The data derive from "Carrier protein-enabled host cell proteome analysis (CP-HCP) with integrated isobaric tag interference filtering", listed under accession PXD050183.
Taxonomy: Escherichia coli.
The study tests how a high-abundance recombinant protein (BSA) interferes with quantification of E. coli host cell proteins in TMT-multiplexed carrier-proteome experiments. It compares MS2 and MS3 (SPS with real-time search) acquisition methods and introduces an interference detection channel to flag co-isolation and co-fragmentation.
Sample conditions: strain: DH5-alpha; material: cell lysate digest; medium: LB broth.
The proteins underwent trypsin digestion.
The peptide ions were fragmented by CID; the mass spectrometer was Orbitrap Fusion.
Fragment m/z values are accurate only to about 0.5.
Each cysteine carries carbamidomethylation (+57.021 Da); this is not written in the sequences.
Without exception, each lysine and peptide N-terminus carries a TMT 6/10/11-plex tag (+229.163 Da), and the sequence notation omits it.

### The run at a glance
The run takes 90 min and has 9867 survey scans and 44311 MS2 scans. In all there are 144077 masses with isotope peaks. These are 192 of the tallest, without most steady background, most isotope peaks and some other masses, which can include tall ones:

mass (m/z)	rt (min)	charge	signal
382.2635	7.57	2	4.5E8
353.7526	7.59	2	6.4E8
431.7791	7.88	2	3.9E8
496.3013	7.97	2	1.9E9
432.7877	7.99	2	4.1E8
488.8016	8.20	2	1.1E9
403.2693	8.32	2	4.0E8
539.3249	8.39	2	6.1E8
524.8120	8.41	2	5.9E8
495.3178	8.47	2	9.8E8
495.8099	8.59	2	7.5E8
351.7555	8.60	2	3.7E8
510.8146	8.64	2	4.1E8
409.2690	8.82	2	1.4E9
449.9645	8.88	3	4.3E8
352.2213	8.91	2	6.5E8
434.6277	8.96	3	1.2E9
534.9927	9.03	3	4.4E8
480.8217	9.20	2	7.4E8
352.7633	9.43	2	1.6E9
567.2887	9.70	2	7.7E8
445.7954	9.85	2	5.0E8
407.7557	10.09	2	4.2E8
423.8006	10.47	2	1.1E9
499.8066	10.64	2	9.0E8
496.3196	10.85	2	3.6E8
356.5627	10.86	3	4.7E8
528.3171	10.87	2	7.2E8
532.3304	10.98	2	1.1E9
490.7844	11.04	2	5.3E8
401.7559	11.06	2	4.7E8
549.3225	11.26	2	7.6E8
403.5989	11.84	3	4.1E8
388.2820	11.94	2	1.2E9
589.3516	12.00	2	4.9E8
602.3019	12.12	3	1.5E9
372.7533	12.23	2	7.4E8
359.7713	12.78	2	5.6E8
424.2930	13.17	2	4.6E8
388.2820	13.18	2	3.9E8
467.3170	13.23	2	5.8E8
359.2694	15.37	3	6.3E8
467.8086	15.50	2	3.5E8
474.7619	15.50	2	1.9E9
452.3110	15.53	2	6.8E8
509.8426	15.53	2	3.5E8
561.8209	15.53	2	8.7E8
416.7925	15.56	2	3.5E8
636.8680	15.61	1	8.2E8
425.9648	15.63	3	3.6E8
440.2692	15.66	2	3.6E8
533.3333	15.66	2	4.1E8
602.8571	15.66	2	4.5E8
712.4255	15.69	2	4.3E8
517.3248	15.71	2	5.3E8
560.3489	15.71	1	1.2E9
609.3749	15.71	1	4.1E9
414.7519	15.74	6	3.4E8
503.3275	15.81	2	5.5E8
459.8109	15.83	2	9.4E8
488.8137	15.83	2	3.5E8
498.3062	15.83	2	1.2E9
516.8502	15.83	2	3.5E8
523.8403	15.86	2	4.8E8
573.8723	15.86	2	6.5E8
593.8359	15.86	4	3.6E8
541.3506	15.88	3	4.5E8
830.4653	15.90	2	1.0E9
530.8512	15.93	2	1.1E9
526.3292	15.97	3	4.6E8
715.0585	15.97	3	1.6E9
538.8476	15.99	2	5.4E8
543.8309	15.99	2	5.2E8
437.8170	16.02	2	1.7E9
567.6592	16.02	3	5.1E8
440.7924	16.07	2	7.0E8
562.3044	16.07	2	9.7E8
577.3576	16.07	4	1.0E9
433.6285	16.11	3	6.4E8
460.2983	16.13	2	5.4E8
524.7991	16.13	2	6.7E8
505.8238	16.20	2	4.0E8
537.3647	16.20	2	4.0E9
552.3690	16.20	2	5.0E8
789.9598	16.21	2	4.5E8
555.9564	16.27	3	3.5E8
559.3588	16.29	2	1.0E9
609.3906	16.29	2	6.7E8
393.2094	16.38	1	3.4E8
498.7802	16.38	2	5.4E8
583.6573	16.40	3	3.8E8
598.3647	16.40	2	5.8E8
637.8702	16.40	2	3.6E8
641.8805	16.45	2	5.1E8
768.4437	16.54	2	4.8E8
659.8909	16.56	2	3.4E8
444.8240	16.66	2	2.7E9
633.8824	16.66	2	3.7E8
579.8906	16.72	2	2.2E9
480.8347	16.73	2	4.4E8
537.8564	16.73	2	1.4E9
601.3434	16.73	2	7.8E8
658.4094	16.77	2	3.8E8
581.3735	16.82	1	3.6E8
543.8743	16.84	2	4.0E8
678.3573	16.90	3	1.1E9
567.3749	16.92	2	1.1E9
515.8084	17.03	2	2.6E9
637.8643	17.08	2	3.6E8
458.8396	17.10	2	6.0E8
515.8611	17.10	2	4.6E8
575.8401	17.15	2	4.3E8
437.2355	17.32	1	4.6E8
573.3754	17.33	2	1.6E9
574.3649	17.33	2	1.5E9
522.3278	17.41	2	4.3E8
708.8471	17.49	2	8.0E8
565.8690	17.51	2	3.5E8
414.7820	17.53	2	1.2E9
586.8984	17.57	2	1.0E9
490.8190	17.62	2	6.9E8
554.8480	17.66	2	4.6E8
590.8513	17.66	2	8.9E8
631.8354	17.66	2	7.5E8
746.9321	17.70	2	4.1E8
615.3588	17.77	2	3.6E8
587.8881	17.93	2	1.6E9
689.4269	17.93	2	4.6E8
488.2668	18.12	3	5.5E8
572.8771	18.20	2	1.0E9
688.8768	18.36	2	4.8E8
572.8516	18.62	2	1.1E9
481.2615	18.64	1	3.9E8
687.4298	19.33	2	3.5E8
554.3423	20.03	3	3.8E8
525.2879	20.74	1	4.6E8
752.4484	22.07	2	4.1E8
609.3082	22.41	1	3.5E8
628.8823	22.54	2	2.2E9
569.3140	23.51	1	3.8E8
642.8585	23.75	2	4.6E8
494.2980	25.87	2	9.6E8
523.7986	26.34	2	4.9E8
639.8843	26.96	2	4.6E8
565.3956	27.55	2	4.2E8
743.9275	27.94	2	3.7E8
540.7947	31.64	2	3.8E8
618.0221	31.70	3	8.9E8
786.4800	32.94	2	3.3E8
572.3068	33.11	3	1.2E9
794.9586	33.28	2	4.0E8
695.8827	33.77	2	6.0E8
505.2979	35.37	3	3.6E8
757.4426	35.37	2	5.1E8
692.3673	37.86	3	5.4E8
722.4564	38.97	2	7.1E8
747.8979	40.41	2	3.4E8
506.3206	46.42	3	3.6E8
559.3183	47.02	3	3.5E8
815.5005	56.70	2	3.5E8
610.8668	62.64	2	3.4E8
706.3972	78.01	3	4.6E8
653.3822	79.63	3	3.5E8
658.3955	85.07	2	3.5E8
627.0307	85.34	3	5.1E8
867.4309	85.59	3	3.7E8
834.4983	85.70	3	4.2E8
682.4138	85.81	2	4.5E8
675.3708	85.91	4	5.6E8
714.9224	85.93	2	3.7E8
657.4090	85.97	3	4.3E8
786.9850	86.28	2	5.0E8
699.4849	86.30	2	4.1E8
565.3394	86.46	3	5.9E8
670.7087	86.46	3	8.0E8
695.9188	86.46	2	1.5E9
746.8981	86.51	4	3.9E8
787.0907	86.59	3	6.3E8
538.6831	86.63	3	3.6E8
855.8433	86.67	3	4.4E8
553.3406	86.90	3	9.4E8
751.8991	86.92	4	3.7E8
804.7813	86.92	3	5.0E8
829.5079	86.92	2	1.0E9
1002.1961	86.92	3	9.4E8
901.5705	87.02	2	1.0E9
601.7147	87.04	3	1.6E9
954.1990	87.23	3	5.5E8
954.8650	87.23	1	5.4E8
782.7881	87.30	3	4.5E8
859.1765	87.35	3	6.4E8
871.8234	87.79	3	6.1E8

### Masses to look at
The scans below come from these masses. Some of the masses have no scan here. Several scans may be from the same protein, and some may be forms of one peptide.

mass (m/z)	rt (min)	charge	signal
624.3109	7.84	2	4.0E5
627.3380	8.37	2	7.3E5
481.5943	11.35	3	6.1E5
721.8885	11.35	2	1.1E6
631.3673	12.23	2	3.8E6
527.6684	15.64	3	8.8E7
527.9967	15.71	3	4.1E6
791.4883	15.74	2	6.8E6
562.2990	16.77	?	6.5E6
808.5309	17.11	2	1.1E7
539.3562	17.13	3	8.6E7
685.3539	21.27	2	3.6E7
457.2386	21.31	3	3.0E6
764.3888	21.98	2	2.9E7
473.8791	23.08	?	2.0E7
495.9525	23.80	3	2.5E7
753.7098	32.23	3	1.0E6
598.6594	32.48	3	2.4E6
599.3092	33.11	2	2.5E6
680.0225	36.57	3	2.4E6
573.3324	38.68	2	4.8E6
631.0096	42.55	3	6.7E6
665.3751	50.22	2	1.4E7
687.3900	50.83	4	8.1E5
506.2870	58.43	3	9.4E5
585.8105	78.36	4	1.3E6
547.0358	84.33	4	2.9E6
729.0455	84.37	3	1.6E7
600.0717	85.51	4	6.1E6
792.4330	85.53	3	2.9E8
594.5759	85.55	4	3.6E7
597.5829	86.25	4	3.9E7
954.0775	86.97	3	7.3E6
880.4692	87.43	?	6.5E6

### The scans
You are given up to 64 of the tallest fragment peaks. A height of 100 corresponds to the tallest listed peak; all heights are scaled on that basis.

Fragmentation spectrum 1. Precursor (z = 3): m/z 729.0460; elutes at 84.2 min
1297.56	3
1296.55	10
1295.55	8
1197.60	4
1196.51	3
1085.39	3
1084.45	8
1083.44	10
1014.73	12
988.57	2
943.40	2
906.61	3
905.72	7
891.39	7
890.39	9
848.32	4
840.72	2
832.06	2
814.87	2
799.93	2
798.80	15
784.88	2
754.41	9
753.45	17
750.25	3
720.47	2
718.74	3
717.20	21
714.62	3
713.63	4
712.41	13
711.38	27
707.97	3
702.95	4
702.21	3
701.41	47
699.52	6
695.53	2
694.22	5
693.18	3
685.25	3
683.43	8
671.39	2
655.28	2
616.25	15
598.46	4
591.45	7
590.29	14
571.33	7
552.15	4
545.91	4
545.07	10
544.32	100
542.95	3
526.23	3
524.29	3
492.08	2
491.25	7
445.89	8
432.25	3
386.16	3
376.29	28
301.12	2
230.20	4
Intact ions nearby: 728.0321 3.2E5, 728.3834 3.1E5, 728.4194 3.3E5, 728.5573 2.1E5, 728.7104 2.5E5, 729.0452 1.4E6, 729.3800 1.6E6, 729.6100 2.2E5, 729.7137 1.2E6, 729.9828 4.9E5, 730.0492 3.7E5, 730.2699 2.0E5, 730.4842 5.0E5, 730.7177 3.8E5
Assigned peaks: 376.29 = y_1 | 491.25 = y_2 | 590.29 = y_3 | 753.45 = y_4 | 890.39 = y_5 | 445.89 = y_5²⁺ | 524.29 = b_2 | 750.25 = b_4 | 1083.44 = b_7 | 1196.51 = b_8 | 1295.55 = b_9 | 717.20 = b_10²⁺ | 798.80 = b_11²⁺ | 492.08 = y_2 13C | 591.45 = y_3 13C | 754.41 = y_4 13C | 1084.45 = b_7 13C
Possible peptides: {"YMPESMDIVHYVDK": "99%"}

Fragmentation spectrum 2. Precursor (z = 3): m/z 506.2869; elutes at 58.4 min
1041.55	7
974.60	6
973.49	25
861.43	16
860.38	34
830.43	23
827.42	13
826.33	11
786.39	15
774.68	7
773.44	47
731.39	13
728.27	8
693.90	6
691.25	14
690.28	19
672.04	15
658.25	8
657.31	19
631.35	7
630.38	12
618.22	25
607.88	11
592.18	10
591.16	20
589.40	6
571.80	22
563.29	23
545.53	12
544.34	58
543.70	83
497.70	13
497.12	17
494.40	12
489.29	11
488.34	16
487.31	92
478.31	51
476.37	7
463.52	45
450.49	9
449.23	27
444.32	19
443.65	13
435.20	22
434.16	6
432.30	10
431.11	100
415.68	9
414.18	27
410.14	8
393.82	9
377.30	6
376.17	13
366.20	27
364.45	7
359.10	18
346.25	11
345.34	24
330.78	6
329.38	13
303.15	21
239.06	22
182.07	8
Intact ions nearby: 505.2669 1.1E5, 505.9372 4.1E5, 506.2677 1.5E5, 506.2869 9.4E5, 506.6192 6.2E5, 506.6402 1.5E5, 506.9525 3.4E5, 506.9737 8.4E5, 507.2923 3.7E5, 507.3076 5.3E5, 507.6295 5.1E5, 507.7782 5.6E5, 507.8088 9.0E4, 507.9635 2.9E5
Assigned peaks: 303.15 = y_2 | 431.11 = y_3 | 544.34 = y_4 | 657.31 = y_5 | 329.38 = y_5²⁺ | 786.39 = y_6 | 393.82 = y_6²⁺ | 450.49 = y_7²⁺ | 359.10 = b_1 | 618.22 = b_3 | 731.39 = b_4 | 860.38 = b_5 | 973.49 = b_6 | 543.70 = b_7²⁺ | 607.88 = b_8²⁺ | 672.04 = b_9²⁺ | 414.18 = y_3-NH3 | 478.31 = b_6-H2O²⁺ | 487.31 = b_6²⁺ or b_2 | 432.30 = y_3 13C | 545.53 = y_4 13C | 658.25 = y_5 13C | 861.43 = b_5 13C | 974.60 = b_6 13C
Possible peptides: {"EQMLELLQQR": "99%"}

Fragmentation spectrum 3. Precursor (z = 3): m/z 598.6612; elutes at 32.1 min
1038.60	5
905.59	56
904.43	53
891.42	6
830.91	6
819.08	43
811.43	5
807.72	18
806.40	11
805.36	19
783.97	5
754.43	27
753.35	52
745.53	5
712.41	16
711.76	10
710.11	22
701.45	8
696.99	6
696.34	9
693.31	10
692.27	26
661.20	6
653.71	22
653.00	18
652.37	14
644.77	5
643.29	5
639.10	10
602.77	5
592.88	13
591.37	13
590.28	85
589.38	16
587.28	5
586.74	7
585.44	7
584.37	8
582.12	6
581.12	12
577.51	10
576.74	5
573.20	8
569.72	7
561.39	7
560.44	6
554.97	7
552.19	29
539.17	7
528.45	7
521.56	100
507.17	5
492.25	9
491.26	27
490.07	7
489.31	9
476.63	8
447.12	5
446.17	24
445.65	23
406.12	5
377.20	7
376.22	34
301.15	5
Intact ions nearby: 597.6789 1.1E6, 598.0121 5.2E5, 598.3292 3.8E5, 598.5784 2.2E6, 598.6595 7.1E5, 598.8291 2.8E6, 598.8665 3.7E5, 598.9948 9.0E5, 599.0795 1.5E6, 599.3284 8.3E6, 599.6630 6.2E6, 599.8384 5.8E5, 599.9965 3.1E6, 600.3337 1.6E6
Against scan 1, this peptide measures about 391.15 Da lighter. Shared peaks include scan 1's y_1, y_2, y_3, y_4 and y_5²⁺. Shifted by that mass, divided by the ion's charge: scan 1's b_7 to 692.27 (b_4 here), b_8 to 805.36 (b_5 here), b_9 to 904.43 (b_6 here), b_10²⁺ to 521.56 (b_7²⁺ here), b_11²⁺ to 602.77 (b_8²⁺ here).
Assigned peaks: 376.22 = y_1 | 491.26 = y_2 | 590.28 = y_3 | 753.35 = y_4 | 445.65 = y_5²⁺ | 552.19 = y_7²⁺ | 446.17 = b_2 | 692.27 = b_4 | 805.36 = b_5 | 904.43 = b_6 | 521.56 = b_7²⁺ | 602.77 = b_8²⁺ | 652.37 = b_9²⁺ | 643.29 = b_9-H2O²⁺ | 710.11 = b_10²⁺ or y_10-NH3²⁺ | 592.88 = prec-H2O³⁺ | 447.12 = b_2 13C | 492.25 = y_2 13C | 591.37 = y_3 13C | 693.31 = b_4 13C | 754.43 = y_4 13C | 806.40 = b_5 13C
Possible peptides: {"ESMDIVHYVDK": "99%"}

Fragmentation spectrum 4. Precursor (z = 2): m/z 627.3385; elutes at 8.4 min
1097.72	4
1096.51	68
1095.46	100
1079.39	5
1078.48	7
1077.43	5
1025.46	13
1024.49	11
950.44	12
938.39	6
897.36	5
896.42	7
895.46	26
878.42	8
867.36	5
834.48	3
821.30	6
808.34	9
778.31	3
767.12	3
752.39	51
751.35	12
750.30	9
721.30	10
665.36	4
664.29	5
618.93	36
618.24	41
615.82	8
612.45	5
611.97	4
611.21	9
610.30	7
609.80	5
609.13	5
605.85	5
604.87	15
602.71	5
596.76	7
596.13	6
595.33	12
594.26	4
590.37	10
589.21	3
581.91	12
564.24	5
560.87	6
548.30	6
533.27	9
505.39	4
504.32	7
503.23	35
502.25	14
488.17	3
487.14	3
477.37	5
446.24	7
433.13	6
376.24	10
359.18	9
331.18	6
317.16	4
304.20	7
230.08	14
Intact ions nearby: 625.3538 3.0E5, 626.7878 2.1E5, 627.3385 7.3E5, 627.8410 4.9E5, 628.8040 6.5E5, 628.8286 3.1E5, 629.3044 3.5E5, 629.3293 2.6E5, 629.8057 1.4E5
Assigned peaks: 376.24 = y_1 | 433.13 = y_2 | 504.32 = y_3 | 664.29 = y_4 | 721.30 = y_5 | 808.34 = y_6 | 895.46 = y_7 | 359.18 = b_1 | 446.24 = b_2 | 533.27 = b_3 | 590.37 = b_4 | 750.30 = b_5 | 821.30 = b_6 | 331.18 = a_1 | 618.24 = prec-H2O²⁺ | 896.42 = y_7 13C
Possible peptides: {"ESSGCAGK": "99%"}

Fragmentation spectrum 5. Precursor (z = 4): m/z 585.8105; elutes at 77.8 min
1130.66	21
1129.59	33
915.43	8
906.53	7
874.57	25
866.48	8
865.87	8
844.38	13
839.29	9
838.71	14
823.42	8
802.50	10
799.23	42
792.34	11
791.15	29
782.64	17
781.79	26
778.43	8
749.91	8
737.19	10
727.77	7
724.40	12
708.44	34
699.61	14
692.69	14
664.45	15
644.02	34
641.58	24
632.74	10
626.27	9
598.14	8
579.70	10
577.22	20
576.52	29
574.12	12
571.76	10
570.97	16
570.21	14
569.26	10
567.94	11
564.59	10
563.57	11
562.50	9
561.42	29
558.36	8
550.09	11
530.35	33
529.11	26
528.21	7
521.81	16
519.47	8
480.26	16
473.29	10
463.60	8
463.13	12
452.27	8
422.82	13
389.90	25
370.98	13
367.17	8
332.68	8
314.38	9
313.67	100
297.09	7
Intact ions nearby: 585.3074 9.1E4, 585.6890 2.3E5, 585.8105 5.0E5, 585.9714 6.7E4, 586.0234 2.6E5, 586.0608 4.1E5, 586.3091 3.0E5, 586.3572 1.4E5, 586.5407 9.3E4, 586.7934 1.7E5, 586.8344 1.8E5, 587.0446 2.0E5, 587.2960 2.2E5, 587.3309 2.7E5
Assigned peaks: 530.35 = y_9²⁺ | 644.02 = y_11²⁺ | 708.44 = y_12²⁺ | 781.79 = y_13²⁺ | 839.29 = y_14²⁺ | 874.57 = y_15²⁺ | 367.17 = b_1 | 480.26 = b_2 | 297.09 = b_3²⁺ | 664.45 = b_4 | 332.68 = b_4²⁺ | 778.43 = b_5 | 389.90 = b_5²⁺ | 463.60 = b_6²⁺ | 528.21 = b_7²⁺ | 641.58 = b_9²⁺ | 452.27 = a_2
Possible peptides: {"HILANFENLPVAGEYMHR": "99%"}

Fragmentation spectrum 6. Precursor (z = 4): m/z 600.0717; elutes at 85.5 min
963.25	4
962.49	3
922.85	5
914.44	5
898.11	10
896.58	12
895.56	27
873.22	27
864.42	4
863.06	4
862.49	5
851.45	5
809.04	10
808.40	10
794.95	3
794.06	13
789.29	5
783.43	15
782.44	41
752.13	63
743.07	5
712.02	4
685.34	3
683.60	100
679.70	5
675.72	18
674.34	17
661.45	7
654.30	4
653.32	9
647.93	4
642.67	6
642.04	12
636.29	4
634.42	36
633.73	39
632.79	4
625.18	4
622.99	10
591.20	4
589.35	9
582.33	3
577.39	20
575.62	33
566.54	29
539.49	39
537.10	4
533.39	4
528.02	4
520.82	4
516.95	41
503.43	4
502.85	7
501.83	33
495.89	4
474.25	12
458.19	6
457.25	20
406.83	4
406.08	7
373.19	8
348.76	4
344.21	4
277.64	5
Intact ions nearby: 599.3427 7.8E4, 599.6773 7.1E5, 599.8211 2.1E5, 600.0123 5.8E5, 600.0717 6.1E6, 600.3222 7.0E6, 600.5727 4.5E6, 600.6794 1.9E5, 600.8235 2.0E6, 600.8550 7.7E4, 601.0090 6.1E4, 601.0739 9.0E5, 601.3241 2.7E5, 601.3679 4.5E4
Assigned peaks: 373.19 = y_3 | 474.25 = y_4 | 674.34 = y_6 | 520.82 = y_9²⁺ | 577.39 = y_10²⁺ | 633.73 = y_11²⁺ | 683.60 = y_12²⁺ | 752.13 = y_13²⁺ | 501.83 = y_13³⁺ | 808.40 = y_14²⁺ | 539.49 = y_14³⁺ | 873.22 = y_15²⁺ | 344.21 = b_1 | 457.25 = b_2 | 653.32 = b_4 | 782.44 = b_5 | 895.56 = b_6 | 516.95 = b_7²⁺ | 566.54 = b_8²⁺ | 622.99 = b_9²⁺ | 794.06 = b_12²⁺ | 862.49 = b_13²⁺ | 898.11 = b_14²⁺ | 458.19 = b_2 13C | 654.30 = b_4 13C | 783.43 = b_5 13C | 896.58 = b_6 13C
Possible peptides: {"NIPVELHVLLNDDAETPTR plus a sodium ion in place of a proton (+21.982 Da), site not determined": "90%"}

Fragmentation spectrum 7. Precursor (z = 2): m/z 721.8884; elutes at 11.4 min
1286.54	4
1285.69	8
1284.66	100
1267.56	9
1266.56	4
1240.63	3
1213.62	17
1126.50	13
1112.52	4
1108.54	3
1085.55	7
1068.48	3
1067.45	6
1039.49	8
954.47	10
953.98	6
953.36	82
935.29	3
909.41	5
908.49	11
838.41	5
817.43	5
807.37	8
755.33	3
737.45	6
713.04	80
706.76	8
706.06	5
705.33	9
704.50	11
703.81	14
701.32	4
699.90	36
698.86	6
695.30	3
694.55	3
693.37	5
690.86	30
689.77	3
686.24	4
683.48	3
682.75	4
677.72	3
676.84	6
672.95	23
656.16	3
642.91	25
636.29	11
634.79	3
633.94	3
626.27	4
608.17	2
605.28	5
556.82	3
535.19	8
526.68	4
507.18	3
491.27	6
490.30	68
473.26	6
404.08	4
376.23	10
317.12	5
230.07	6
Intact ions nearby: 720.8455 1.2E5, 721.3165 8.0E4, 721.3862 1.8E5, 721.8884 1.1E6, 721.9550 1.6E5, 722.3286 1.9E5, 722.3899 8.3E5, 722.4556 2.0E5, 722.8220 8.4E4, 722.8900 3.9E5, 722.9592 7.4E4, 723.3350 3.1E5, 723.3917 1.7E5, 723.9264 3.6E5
Assigned peaks: 490.30 = y_2 | 605.28 = y_3 | 807.37 = y_5 | 908.49 = y_6 | 1126.50 = y_8 | 317.12 = b_1 | 535.19 = b_3 | 636.29 = b_4 | 737.45 = b_5 | 838.41 = b_6 | 953.36 = b_7 | 1067.45 = b_8 | 473.26 = y_2-NH3 | 1108.54 = y_8-H2O | 507.18 = a_3 | 376.23 = y_1 or a_2 | 713.04 = prec-H2O²⁺ | 491.27 = y_2 13C | 909.41 = y_6 13C | 1068.48 = b_8 13C
Possible peptides: {"SSMTTTDNK": "99%"}

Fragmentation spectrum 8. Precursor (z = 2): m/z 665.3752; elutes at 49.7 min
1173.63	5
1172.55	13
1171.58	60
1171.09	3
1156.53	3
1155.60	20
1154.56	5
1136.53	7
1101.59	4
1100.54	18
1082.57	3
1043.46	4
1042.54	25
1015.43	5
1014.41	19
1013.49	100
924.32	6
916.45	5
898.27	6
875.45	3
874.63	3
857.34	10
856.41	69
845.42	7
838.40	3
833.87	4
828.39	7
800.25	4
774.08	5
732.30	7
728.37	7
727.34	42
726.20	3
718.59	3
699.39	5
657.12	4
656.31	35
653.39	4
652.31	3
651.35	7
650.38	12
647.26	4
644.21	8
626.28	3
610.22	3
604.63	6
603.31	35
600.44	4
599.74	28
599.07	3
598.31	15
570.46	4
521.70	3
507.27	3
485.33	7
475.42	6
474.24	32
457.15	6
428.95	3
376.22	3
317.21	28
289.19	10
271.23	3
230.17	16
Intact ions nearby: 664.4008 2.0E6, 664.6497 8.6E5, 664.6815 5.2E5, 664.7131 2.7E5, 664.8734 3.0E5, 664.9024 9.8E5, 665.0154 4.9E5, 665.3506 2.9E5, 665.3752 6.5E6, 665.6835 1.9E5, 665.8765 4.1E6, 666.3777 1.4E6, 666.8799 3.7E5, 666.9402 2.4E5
Assigned peaks: 474.24 = y_3 | 603.31 = y_4 | 732.30 = y_5 | 845.42 = y_6 | 916.45 = y_7 | 1013.49 = y_8 | 507.27 = y_8²⁺ | 317.21 = b_1 | 485.33 = b_3 | 598.31 = b_4 | 727.34 = b_5 | 856.41 = b_6 | 1042.54 = b_7 | 1155.60 = b_8 | 271.23 = y_2-NH3 | 838.40 = b_6-H2O | 289.19 = a_1 | 699.39 = a_5 | 656.31 = prec-H2O²⁺ | 475.42 = y_3 13C | 728.37 = b_5 13C | 857.34 = b_6 13C | 1014.41 = y_8 13C | 1043.46 = b_7 13C | 1156.53 = b_8 13C
Possible peptides: {"SPAIEEWLR": "99%"}

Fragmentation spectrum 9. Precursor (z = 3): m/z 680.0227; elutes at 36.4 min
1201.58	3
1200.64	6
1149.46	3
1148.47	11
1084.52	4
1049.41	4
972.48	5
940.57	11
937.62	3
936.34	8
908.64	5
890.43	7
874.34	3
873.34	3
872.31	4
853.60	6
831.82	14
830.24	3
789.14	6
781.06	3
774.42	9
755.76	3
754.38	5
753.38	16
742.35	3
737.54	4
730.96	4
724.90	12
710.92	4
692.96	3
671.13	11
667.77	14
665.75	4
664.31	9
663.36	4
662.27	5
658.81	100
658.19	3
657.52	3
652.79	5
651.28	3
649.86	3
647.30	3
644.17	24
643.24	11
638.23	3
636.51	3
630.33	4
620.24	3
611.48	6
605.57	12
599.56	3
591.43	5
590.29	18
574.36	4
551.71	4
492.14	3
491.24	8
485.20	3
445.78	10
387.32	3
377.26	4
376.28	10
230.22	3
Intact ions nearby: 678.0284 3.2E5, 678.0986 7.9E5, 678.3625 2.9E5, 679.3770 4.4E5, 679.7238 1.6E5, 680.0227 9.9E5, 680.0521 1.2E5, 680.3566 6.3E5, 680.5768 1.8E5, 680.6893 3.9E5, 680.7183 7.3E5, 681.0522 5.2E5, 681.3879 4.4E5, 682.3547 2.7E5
Assigned peaks: 376.28 = y_1 | 491.24 = y_2 | 590.29 = y_3 | 753.38 = y_4 | 890.43 = y_5 | 445.78 = y_5²⁺ | 551.71 = y_7²⁺ | 936.34 = b_6 | 1049.41 = b_7 | 1148.47 = b_8 | 643.24 = b_9²⁺ | 724.90 = b_10²⁺ | 774.42 = b_11²⁺ | 972.48 = y_6-NH3 | 662.27 = a_4 | 831.82 = b_12²⁺ or y_12²⁺ | 492.14 = y_2 13C | 591.43 = y_3 13C | 754.38 = y_4 13C | 1149.46 = b_8 13C
Possible peptides: {"M(+15.99)PESMDIVHYVDK": "50%", "MPESM(+15.99)DIVHYVDK": "50%"}
These differ only in where the modification sits.

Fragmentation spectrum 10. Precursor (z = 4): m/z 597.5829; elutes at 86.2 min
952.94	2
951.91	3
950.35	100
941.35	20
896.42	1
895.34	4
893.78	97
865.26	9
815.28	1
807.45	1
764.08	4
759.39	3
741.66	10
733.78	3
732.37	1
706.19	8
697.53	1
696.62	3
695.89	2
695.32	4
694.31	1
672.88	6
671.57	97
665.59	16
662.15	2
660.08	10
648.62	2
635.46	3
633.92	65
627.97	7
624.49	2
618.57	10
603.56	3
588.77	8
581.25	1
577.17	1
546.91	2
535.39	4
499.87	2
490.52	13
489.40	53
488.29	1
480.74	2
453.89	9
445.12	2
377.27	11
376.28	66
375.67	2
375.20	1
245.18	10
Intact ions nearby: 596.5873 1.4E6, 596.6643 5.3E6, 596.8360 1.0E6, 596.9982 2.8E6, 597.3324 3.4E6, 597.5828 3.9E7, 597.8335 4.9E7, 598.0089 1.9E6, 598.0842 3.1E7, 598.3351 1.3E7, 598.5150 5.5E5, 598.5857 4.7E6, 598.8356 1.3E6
Assigned peaks: 376.28 = y_1 | 489.40 = y_2 | 245.18 = y_2²⁺ | 535.39 = y_8²⁺ | 648.62 = y_10²⁺ | 706.19 = y_11²⁺ | 741.66 = y_12²⁺ | 759.39 = b_6 | 453.89 = b_7²⁺ | 546.91 = b_9²⁺ | 603.56 = b_10²⁺ | 660.08 = b_11²⁺ | 695.32 = b_12²⁺ | 764.08 = b_13²⁺ | 865.26 = b_15²⁺ | 893.78 = b_16²⁺ | 950.35 = b_17²⁺ | 618.57 = y_16-H2O³⁺ | 941.35 = b_17-H2O²⁺ or b_17-NH3²⁺ | 377.27 = y_1 13C | 490.52 = y_2 13C
Possible peptides: {"EASAGNFADLLAHSDGLIK": "99%"}

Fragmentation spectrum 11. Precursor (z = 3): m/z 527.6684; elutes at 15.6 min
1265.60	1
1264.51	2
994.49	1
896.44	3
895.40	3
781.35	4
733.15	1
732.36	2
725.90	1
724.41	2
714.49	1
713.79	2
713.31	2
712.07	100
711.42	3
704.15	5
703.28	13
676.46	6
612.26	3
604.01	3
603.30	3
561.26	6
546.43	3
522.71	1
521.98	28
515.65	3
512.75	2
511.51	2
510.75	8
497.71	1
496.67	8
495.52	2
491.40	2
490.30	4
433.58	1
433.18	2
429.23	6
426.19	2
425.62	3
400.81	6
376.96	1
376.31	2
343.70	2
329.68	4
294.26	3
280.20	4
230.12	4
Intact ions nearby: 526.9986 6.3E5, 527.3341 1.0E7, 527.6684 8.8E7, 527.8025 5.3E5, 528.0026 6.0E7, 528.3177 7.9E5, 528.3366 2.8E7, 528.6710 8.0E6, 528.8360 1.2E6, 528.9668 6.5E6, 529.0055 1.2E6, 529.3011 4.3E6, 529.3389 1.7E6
Assigned peaks: 376.31 = y_1 | 490.30 = y_2 | 561.26 = y_3 | 724.41 = y_4 | 781.35 = y_5 | 895.40 = y_6 | 994.49 = y_7 | 294.26 = b_1²⁺ | 400.81 = b_3²⁺ | 429.23 = b_4²⁺ | 510.75 = b_5²⁺ | 546.43 = b_6²⁺ | 603.30 = b_7²⁺ | 521.98 = prec-H2O³⁺
Possible peptides: {"KVNGYANK": "99%"}

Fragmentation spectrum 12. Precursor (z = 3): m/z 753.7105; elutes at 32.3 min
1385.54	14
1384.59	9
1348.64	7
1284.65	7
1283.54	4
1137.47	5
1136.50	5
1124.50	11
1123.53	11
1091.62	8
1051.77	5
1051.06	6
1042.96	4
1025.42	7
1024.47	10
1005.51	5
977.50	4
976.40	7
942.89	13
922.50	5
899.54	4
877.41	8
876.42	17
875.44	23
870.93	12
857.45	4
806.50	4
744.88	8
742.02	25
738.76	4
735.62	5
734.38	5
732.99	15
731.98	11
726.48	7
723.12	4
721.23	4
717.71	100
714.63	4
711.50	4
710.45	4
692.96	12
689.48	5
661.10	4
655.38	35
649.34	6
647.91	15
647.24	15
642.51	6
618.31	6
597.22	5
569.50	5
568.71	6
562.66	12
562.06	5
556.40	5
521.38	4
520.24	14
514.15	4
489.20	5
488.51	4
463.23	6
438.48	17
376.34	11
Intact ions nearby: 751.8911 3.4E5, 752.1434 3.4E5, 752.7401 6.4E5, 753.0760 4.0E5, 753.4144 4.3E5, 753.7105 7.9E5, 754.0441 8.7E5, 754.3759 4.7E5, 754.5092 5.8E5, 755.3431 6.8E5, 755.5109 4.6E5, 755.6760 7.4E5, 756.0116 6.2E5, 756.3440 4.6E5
Assigned peaks: 376.34 = y_1 | 463.23 = y_2 | 520.24 = y_3 | 649.34 = y_4 | 875.44 = y_6 | 438.48 = y_6²⁺ | 976.40 = y_7 | 1136.50 = y_8 | 568.71 = y_8²⁺ | 618.31 = y_9²⁺ | 1024.47 = b_7 | 1123.53 = b_8 | 562.66 = b_8²⁺ | 1283.54 = b_9 | 1384.59 = b_10 | 692.96 = b_10²⁺ | 857.45 = y_6-H2O | 597.22 = b_4-H2O | 521.38 = y_3 13C | 977.50 = y_7 13C | 1025.42 = b_7 13C
Possible peptides: {"QAEGDFFVCTPEEGSK": "99%"}

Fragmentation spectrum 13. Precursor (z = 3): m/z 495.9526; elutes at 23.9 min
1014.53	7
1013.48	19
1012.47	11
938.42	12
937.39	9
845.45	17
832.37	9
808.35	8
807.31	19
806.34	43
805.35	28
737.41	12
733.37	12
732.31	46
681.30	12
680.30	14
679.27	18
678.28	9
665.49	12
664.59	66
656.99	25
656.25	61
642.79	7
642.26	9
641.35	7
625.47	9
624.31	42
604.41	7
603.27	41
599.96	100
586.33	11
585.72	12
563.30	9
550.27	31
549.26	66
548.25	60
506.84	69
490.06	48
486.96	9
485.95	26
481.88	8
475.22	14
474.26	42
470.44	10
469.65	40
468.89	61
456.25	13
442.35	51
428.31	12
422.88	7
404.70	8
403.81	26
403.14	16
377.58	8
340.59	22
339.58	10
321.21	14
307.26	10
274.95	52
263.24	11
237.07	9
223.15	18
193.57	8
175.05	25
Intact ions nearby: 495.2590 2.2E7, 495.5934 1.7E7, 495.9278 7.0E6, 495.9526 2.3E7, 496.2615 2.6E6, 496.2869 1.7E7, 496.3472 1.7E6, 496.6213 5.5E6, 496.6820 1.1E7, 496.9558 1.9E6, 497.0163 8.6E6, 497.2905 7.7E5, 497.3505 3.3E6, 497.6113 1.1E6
Against scan 8, this peptide measures about 156.10 Da heavier. Shared peaks include scan 8's y_3, y_4, y_5, y_6 and y_8. Shifted by that mass: scan 8's b_3 to 641.35 (b_4 here), b_6 to 1012.47 (b_7 here).
Assigned peaks: 175.05 = y_1 | 474.26 = y_3 | 603.27 = y_4 | 732.31 = y_5 | 845.45 = y_6 | 1013.48 = y_8 | 193.57 = b_1²⁺ | 237.07 = b_2²⁺ | 641.35 = b_4 | 321.21 = b_4²⁺ | 377.58 = b_5²⁺ | 442.35 = b_6²⁺ | 1012.47 = b_7 | 506.84 = b_7²⁺ | 599.96 = b_8²⁺ | 656.25 = b_9²⁺ | 624.31 = b_4-NH3 | 456.25 = y_3-H2O or b_2-NH3 | 490.06 = prec-H2O³⁺ | 475.22 = y_3 13C | 604.41 = y_4 13C | 625.47 = b_4-NH3 13C | 733.37 = y_5 13C | 1014.53 = y_8 13C
Possible peptides: {"RSPAIEEWLR": "99%"}

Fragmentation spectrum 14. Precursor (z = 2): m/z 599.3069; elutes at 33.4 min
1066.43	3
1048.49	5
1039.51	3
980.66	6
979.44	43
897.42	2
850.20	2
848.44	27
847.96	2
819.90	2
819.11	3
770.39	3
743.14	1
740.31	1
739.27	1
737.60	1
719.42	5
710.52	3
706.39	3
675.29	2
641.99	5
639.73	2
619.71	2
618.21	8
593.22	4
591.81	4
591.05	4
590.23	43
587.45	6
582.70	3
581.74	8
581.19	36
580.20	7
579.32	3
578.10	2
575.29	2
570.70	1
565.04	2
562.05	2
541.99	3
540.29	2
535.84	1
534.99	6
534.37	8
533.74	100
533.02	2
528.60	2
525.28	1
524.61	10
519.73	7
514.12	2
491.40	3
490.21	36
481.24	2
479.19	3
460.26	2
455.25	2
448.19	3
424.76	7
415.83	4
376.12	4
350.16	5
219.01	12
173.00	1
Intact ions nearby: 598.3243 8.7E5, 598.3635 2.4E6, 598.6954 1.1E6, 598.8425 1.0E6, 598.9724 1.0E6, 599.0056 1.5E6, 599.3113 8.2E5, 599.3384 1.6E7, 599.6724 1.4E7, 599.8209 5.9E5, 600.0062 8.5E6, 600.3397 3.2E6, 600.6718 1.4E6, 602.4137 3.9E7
Assigned peaks: 219.01 = y_2 | 350.16 = y_3 | 479.19 = y_4 | 580.20 = y_5 | 618.21 = b_4 | 719.42 = b_5 | 848.44 = b_6 | 979.44 = b_7 | 1066.43 = b_8 | 1048.49 = b_8-H2O | 590.23 = prec-H2O²⁺
Possible peptides: {"GPAYTEMSL": "99%"}

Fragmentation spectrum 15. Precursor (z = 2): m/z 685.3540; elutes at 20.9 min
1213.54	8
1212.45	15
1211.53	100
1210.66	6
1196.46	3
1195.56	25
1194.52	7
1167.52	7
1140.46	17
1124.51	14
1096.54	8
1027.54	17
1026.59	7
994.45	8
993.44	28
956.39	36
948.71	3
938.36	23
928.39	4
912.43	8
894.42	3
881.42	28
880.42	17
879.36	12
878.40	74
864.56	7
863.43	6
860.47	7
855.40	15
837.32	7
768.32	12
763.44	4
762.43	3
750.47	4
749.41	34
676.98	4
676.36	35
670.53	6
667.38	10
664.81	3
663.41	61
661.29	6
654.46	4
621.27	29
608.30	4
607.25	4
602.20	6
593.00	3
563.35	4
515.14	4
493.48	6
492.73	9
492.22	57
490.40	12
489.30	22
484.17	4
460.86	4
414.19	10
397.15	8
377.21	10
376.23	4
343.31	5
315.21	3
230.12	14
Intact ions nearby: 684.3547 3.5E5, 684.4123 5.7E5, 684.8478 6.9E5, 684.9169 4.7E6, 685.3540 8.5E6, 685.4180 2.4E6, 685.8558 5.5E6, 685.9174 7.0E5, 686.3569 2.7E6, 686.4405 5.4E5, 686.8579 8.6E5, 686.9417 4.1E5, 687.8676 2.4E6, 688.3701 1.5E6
Assigned peaks: 414.19 = y_4 | 602.20 = y_6 | 749.41 = y_7 | 878.40 = y_8 | 993.44 = y_9 | 377.21 = b_1 | 492.22 = b_2 | 621.27 = b_3 | 768.32 = b_4 | 855.40 = b_5 | 956.39 = b_6 | 1124.51 = b_8 | 1195.56 = b_9 | 397.15 = y_4-NH3 | 860.47 = y_8-H2O | 837.32 = b_5-H2O | 938.36 = b_6-H2O | 928.39 = a_6 | 1096.54 = a_8 | 1167.52 = a_9 | 676.36 = prec-H2O²⁺ | 879.36 = y_8 13C | 994.45 = y_9 13C | 1196.46 = b_9 13C
Possible peptides: {"FDEFSTPAAR": "99%"}

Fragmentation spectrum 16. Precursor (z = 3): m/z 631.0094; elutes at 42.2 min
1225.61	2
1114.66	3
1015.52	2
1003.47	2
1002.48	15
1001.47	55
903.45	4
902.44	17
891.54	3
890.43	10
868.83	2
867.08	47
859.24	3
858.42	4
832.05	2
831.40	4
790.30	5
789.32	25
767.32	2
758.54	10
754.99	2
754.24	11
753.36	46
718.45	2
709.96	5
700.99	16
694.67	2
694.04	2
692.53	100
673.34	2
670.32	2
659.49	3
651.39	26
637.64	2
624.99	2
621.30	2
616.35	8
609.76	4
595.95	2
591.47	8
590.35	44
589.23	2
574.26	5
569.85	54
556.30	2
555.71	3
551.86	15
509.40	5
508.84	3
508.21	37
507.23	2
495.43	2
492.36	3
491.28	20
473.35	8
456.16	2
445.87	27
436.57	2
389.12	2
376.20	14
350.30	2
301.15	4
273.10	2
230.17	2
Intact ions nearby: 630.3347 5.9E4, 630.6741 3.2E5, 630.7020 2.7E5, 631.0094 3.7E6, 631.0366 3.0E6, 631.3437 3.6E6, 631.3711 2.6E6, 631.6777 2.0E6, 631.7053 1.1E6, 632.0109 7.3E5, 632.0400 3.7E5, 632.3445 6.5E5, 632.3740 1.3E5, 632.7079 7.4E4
Against scan 3, this peptide measures about 97.04 Da heavier. The peaks in common include scan 3's y_1, y_2, y_3, y_4, y_5²⁺ and y_7²⁺. Shifted by that mass, divided by the ion's charge: that scan's b_4 to 789.32 (b_5 here), b_5 to 902.44 (b_6 here), b_6 to 1001.47 (b_7 here), b_7²⁺ to 569.85 (b_8²⁺ here), b_8²⁺ to 651.39 (b_9²⁺ here).
Assigned peaks: 376.20 = y_1 | 491.28 = y_2 | 590.35 = y_3 | 753.36 = y_4 | 890.43 = y_5 | 445.87 = y_5²⁺ | 495.43 = y_6²⁺ | 551.86 = y_7²⁺ | 609.76 = y_8²⁺ | 718.45 = y_10²⁺ | 789.32 = b_5 | 902.44 = b_6 | 1001.47 = b_7 | 569.85 = b_8²⁺ | 651.39 = b_9²⁺ | 700.99 = b_10²⁺ | 758.54 = b_11²⁺ | 591.47 = y_3 13C | 754.24 = y_4 13C | 790.30 = b_5 13C | 891.54 = y_5 13C | 903.45 = b_6 13C | 1002.48 = b_7 13C
Possible peptides: {"PESMDIVHYVDK": "99%"}

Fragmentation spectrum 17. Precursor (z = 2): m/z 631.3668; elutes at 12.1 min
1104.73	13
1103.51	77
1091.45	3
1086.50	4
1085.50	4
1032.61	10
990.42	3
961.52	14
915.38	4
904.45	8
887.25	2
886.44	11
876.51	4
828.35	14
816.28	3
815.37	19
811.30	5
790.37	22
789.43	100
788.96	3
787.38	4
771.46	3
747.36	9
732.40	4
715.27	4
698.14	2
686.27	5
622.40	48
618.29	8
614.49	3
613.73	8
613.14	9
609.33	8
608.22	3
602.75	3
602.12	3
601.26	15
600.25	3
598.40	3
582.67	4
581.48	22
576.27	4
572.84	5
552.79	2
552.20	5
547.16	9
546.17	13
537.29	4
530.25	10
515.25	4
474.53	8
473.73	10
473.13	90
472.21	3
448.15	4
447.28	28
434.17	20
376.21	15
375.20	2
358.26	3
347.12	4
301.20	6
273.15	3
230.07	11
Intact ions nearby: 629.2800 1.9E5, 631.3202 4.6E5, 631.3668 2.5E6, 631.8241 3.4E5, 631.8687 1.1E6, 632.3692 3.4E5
Assigned peaks: 376.21 = y_1 | 447.28 = y_2 | 576.27 = y_3 | 732.40 = y_5 | 789.43 = y_6 | 904.45 = y_7 | 961.52 = y_8 | 301.20 = b_1 | 473.13 = b_3 | 530.25 = b_4 | 686.27 = b_6 | 815.37 = b_7 | 886.44 = b_8 | 771.46 = y_6-H2O | 273.15 = a_1 | 787.38 = a_7 | 622.40 = prec-H2O²⁺ | 448.15 = y_2 13C | 790.37 = y_6 13C | 816.28 = b_7 13C | 887.25 = b_8 13C
Possible peptides: {"AGDGVGEAK": "99%"}

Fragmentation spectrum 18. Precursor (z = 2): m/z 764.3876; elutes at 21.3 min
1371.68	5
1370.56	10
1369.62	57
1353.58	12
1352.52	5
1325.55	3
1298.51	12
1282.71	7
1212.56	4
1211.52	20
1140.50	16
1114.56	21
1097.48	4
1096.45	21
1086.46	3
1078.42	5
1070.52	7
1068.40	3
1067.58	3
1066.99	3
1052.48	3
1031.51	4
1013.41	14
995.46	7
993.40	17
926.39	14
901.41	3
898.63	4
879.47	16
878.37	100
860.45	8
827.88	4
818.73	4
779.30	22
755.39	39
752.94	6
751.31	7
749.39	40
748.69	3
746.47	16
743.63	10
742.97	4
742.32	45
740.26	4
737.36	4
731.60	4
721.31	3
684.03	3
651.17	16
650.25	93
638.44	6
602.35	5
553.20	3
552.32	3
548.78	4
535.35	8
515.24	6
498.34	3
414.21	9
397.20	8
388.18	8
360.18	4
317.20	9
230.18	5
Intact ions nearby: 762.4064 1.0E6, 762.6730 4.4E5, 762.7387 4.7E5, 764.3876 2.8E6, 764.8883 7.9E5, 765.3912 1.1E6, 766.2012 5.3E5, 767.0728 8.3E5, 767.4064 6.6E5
Against scan 15, the neutral mass is about 158.07 Da heavier. Recurring here: that scan's y_4, y_6, y_7, y_8 and y_9. Moved by the same mass: scan 15's b_1 to 535.35 (b_3 here), b_2 to 650.25 (b_4 here), b_3 to 779.30 (b_5 here), b_4 to 926.39 (b_6 here), b_5 to 1013.41 (b_7 here).
Assigned peaks: 414.21 = y_4 | 515.24 = y_5 | 602.35 = y_6 | 749.39 = y_7 | 878.37 = y_8 | 993.40 = y_9 | 1140.50 = y_10 | 388.18 = b_2 | 535.35 = b_3 | 650.25 = b_4 | 779.30 = b_5 | 926.39 = b_6 | 1013.41 = b_7 | 1114.56 = b_8 | 1282.71 = b_10 | 1353.58 = b_11 | 397.20 = y_4-NH3 | 860.45 = y_8-H2O | 995.46 = b_7-H2O | 1096.45 = b_8-H2O | 360.18 = a_2 | 751.31 = a_5 | 1086.46 = a_8 | 317.20 = b_1 or y_3 | 1211.52 = y_11 or b_9 | 755.39 = prec-H2O²⁺ | 651.17 = b_4 13C | 879.47 = y_8 13C
Possible peptides: {"SAFDEFSTPAAR": "99%"}

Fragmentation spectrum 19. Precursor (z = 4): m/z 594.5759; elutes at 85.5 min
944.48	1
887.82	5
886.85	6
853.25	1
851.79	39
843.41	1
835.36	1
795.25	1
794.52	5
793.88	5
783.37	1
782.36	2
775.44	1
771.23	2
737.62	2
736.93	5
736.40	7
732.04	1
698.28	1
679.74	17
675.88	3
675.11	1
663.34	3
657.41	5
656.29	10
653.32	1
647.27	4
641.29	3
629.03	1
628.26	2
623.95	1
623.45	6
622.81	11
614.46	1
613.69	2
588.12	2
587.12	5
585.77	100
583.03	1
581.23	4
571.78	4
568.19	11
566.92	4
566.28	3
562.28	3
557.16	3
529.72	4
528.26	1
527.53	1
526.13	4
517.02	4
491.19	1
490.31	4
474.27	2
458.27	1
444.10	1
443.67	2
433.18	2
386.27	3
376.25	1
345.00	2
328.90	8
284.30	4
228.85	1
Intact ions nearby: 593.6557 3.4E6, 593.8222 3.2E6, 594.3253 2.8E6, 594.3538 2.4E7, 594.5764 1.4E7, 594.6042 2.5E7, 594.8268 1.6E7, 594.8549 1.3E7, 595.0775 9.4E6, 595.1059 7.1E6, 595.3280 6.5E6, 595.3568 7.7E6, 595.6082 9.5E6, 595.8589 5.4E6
Assigned peaks: 679.74 = b_10²⁺ | 736.40 = b_11²⁺ | 793.88 = b_12²⁺ | 851.79 = b_13²⁺ | 656.29 = y_6-H2O | 622.81 = y_11²⁺ or b_9²⁺
Possible peptides: {"NIPVELHVLLNDDAETPTR": "99%"}

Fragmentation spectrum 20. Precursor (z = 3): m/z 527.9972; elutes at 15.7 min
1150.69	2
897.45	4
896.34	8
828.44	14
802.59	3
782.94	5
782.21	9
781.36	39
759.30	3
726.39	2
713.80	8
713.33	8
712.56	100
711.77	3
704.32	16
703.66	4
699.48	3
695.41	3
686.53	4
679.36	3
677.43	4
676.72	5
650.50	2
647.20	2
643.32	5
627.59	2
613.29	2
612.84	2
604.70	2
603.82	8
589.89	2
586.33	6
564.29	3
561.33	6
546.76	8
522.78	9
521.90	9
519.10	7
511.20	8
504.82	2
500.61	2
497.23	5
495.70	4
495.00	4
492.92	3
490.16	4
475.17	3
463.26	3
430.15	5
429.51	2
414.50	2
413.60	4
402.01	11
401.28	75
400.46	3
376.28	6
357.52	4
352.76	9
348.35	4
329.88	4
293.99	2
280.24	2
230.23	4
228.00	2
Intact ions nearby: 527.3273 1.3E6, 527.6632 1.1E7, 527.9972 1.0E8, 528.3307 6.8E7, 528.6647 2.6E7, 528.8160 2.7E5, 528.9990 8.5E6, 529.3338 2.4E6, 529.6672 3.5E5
Compared with scan 11, this peptide measures about 0.99 Da heavier. The peaks in common include that scan's b_3²⁺, b_6²⁺, y_1, y_2, y_3 and y_5.
Assigned peaks: 376.28 = y_1 | 490.16 = y_2 | 561.33 = y_3 | 781.36 = y_5 | 896.34 = y_6 | 686.53 = b_2 | 401.28 = b_3²⁺ | 546.76 = b_6²⁺ | 603.82 = b_7²⁺ | 521.90 = prec-H2O³⁺ | 782.21 = y_5 13C | 897.45 = y_6 13C
Possible peptides: {"KVN(+0.98)GYANK": "98%"}

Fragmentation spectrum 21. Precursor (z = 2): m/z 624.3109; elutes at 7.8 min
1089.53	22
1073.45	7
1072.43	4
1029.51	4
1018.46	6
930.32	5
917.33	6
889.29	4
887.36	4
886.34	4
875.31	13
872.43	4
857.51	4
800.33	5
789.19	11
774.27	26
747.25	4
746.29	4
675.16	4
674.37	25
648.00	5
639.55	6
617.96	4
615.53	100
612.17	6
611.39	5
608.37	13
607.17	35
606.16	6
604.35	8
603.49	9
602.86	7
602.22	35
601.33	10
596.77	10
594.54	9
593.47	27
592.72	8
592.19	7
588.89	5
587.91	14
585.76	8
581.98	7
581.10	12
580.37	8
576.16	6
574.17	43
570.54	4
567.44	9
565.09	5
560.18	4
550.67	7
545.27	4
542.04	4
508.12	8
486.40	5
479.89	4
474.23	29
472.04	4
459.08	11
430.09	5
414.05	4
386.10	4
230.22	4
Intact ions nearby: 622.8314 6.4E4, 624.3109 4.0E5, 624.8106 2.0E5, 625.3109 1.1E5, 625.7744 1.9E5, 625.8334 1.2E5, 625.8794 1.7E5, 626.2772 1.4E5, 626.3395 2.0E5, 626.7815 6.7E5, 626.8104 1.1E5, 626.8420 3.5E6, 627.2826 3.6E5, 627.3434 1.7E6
Assigned peaks: 474.23 = y_4 | 603.49 = y_5 | 674.37 = y_6 | 789.19 = y_7 | 459.08 = b_2 | 574.17 = b_3 | 774.27 = b_5 | 875.31 = b_6 | 1073.45 = b_8 | 886.34 = y_8-H2O | 887.36 = y_8-NH3 | 746.29 = a_5 | 615.53 = prec-H2O²⁺
Possible peptides: {"NDDAETPTR": "99%"}

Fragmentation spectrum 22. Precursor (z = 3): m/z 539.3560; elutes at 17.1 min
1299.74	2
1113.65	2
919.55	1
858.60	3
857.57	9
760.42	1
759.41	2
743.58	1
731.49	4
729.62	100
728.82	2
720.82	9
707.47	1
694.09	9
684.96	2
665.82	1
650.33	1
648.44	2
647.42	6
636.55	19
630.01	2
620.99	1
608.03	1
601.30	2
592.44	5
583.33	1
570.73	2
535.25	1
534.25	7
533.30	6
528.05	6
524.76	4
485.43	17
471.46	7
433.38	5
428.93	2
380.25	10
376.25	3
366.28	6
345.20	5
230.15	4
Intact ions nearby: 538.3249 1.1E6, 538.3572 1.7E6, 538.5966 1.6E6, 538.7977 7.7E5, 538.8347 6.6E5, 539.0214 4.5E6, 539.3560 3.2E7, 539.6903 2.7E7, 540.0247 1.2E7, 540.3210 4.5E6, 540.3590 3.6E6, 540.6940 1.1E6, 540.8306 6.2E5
Assigned peaks: 376.25 = y_1 | 433.38 = y_2 | 534.25 = y_3 | 647.42 = y_4 | 857.57 = y_6 | 636.55 = y_8²⁺ | 345.20 = b_1 | 380.25 = b_3²⁺ | 485.43 = b_5²⁺ | 592.44 = b_7²⁺ | 731.49 = a_3 | 535.25 = y_3 13C | 648.44 = y_4 13C | 858.60 = y_6 13C
Possible peptides: {"DGKPLLTGK": "99%"}

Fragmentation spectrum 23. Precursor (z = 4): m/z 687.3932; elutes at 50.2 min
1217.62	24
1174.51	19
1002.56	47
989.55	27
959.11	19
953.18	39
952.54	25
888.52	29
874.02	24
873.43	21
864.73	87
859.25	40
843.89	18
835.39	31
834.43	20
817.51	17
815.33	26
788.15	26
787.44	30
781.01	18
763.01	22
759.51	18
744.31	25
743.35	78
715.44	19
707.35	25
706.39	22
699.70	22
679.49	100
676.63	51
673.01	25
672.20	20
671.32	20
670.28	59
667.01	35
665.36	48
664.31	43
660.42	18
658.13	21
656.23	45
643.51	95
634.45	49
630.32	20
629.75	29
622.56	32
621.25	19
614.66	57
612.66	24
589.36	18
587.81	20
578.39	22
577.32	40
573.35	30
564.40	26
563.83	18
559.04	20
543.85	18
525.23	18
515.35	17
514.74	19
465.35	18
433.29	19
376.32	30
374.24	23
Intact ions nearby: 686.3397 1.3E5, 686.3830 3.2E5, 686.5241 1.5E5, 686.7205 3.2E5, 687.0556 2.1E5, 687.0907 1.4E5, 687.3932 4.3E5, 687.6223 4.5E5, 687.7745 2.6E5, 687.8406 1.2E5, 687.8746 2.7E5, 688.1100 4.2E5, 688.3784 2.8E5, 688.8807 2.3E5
Assigned peaks: 376.32 = y_1 | 706.39 = y_11²⁺ | 815.33 = y_13²⁺ | 543.85 = y_13³⁺ | 787.44 = b_3 | 1002.56 = b_6 | 759.51 = a_3
Possible peptides: {"KEASAGN(+0.98)FADLLAHSDGLIK via the M+1 peak": "25%", "KEASAGNFADLLAHSDGLIK via the M+2 peak": "20%", "DIGLDGVDLYALNVLSNTPLGK via the M+1 peak": "5%"}

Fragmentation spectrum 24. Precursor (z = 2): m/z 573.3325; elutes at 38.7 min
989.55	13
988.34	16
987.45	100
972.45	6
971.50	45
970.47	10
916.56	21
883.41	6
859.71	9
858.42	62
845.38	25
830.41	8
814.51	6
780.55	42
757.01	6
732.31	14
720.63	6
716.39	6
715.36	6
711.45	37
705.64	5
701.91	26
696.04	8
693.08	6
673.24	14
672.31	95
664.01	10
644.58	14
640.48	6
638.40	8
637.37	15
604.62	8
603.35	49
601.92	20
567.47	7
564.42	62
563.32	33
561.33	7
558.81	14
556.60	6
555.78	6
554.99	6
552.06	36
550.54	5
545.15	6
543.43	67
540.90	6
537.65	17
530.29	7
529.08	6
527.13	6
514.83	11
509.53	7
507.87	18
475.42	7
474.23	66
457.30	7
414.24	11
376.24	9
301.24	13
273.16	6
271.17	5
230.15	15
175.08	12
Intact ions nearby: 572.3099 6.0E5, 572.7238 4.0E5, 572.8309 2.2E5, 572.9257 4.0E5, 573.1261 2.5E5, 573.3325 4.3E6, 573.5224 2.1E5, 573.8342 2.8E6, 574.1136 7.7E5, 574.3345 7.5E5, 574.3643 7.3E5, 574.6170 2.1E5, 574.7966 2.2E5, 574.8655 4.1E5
Against scan 8, this peptide measures about 184.09 Da lighter. Shared peaks include scan 8's y_3, y_4, y_5 and y_6. Moved by the same mass: that scan's b_3 to 301.24 (b_1 here), b_4 to 414.24 (b_2 here), b_5 to 543.43 (b_3 here), b_6 to 672.31 (b_4 here), b_7 to 858.42 (b_5 here).
Assigned peaks: 175.08 = y_1 | 474.23 = y_3 | 603.35 = y_4 | 732.31 = y_5 | 845.38 = y_6 | 301.24 = b_1 | 414.24 = b_2 | 543.43 = b_3 | 672.31 = b_4 | 858.42 = b_5 | 971.50 = b_6 | 271.17 = y_2-NH3 | 457.30 = y_3-NH3 | 715.36 = y_5-NH3 | 273.16 = a_1 | 830.41 = a_5 | 564.42 = prec-H2O²⁺ | 475.42 = y_3 13C | 673.24 = b_4 13C | 972.45 = b_6 13C
Possible peptides: {"AIEEWLR": "99%"}

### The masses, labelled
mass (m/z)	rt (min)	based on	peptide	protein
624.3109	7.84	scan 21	NDDAETPTR	grxB
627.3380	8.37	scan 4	ESSGCAGK	dld
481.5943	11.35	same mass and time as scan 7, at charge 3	SSMTTTDNK	dld
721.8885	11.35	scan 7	SSMTTTDNK	dld
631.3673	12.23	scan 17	AGDGVGEAK	dld
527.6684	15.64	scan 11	KVNGYANK	grxB
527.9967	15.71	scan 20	KVN(+0.98)GYANK	grxB
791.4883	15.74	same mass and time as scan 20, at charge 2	KVN(+0.98)GYANK	grxB
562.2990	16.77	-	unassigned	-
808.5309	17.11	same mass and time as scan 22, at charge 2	DGKPLLTGK	grxB
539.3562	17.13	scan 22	DGKPLLTGK	grxB
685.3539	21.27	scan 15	FDEFSTPAAR	grxB
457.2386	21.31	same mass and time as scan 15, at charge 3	FDEFSTPAAR	grxB
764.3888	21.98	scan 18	SAFDEFSTPAAR	grxB
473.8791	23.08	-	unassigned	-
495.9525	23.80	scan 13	RSPAIEEWLR	grxB
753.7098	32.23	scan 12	QAEGDFFVCTPEEGSK	dld
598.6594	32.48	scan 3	ESMDIVHYVDK	grxB
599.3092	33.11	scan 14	GPAYTEMSL	dld
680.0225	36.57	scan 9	M(+15.99)PESMDIVHYVDK (site uncertain)	grxB
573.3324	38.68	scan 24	AIEEWLR	grxB
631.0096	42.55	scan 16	PESMDIVHYVDK	grxB
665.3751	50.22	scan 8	SPAIEEWLR	grxB
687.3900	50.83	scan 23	KEASAGN(+0.98)FADLLAHSDGLIK via the M+1 peak (only a guess)	grxB, if the peptide is right
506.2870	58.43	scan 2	EQMLELLQQR	dld
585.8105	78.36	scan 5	HILANFENLPVAGEYMHR	dld
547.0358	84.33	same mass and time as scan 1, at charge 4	YMPESMDIVHYVDK	grxB
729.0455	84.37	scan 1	YMPESMDIVHYVDK	grxB
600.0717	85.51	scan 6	NIPVELHVLLNDDAETPTR with a sodium ion in place of a proton (+21.982 Da); the site is not settled	grxB
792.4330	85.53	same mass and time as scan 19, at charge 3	NIPVELHVLLNDDAETPTR	grxB
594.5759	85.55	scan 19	NIPVELHVLLNDDAETPTR	grxB
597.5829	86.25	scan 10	EASAGNFADLLAHSDGLIK	grxB
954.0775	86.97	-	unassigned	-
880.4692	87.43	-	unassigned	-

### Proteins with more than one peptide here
- Scans 1, 3, 6, 8, 9, 10, 11, 13, 15, 16, 18, 19, 20, 21, 22 and 24: 14 peptides of Glutaredoxin 2 (grxB, P0AC61). These scans cover residues 23-41, 58-71, 73-99, 108-119 and 127-145 of its 215 residues. Scan 23 may belong here too.
- Scans 2, 4, 5, 7, 12, 14 and 17: 7 peptides of Quinone-dependent D-lactate dehydrogenase (dld, P06149). These scans cover residues 2-10, 167-175, 252-259, 295-312, 397-405, 414-429 and 512-521 of its 571 residues.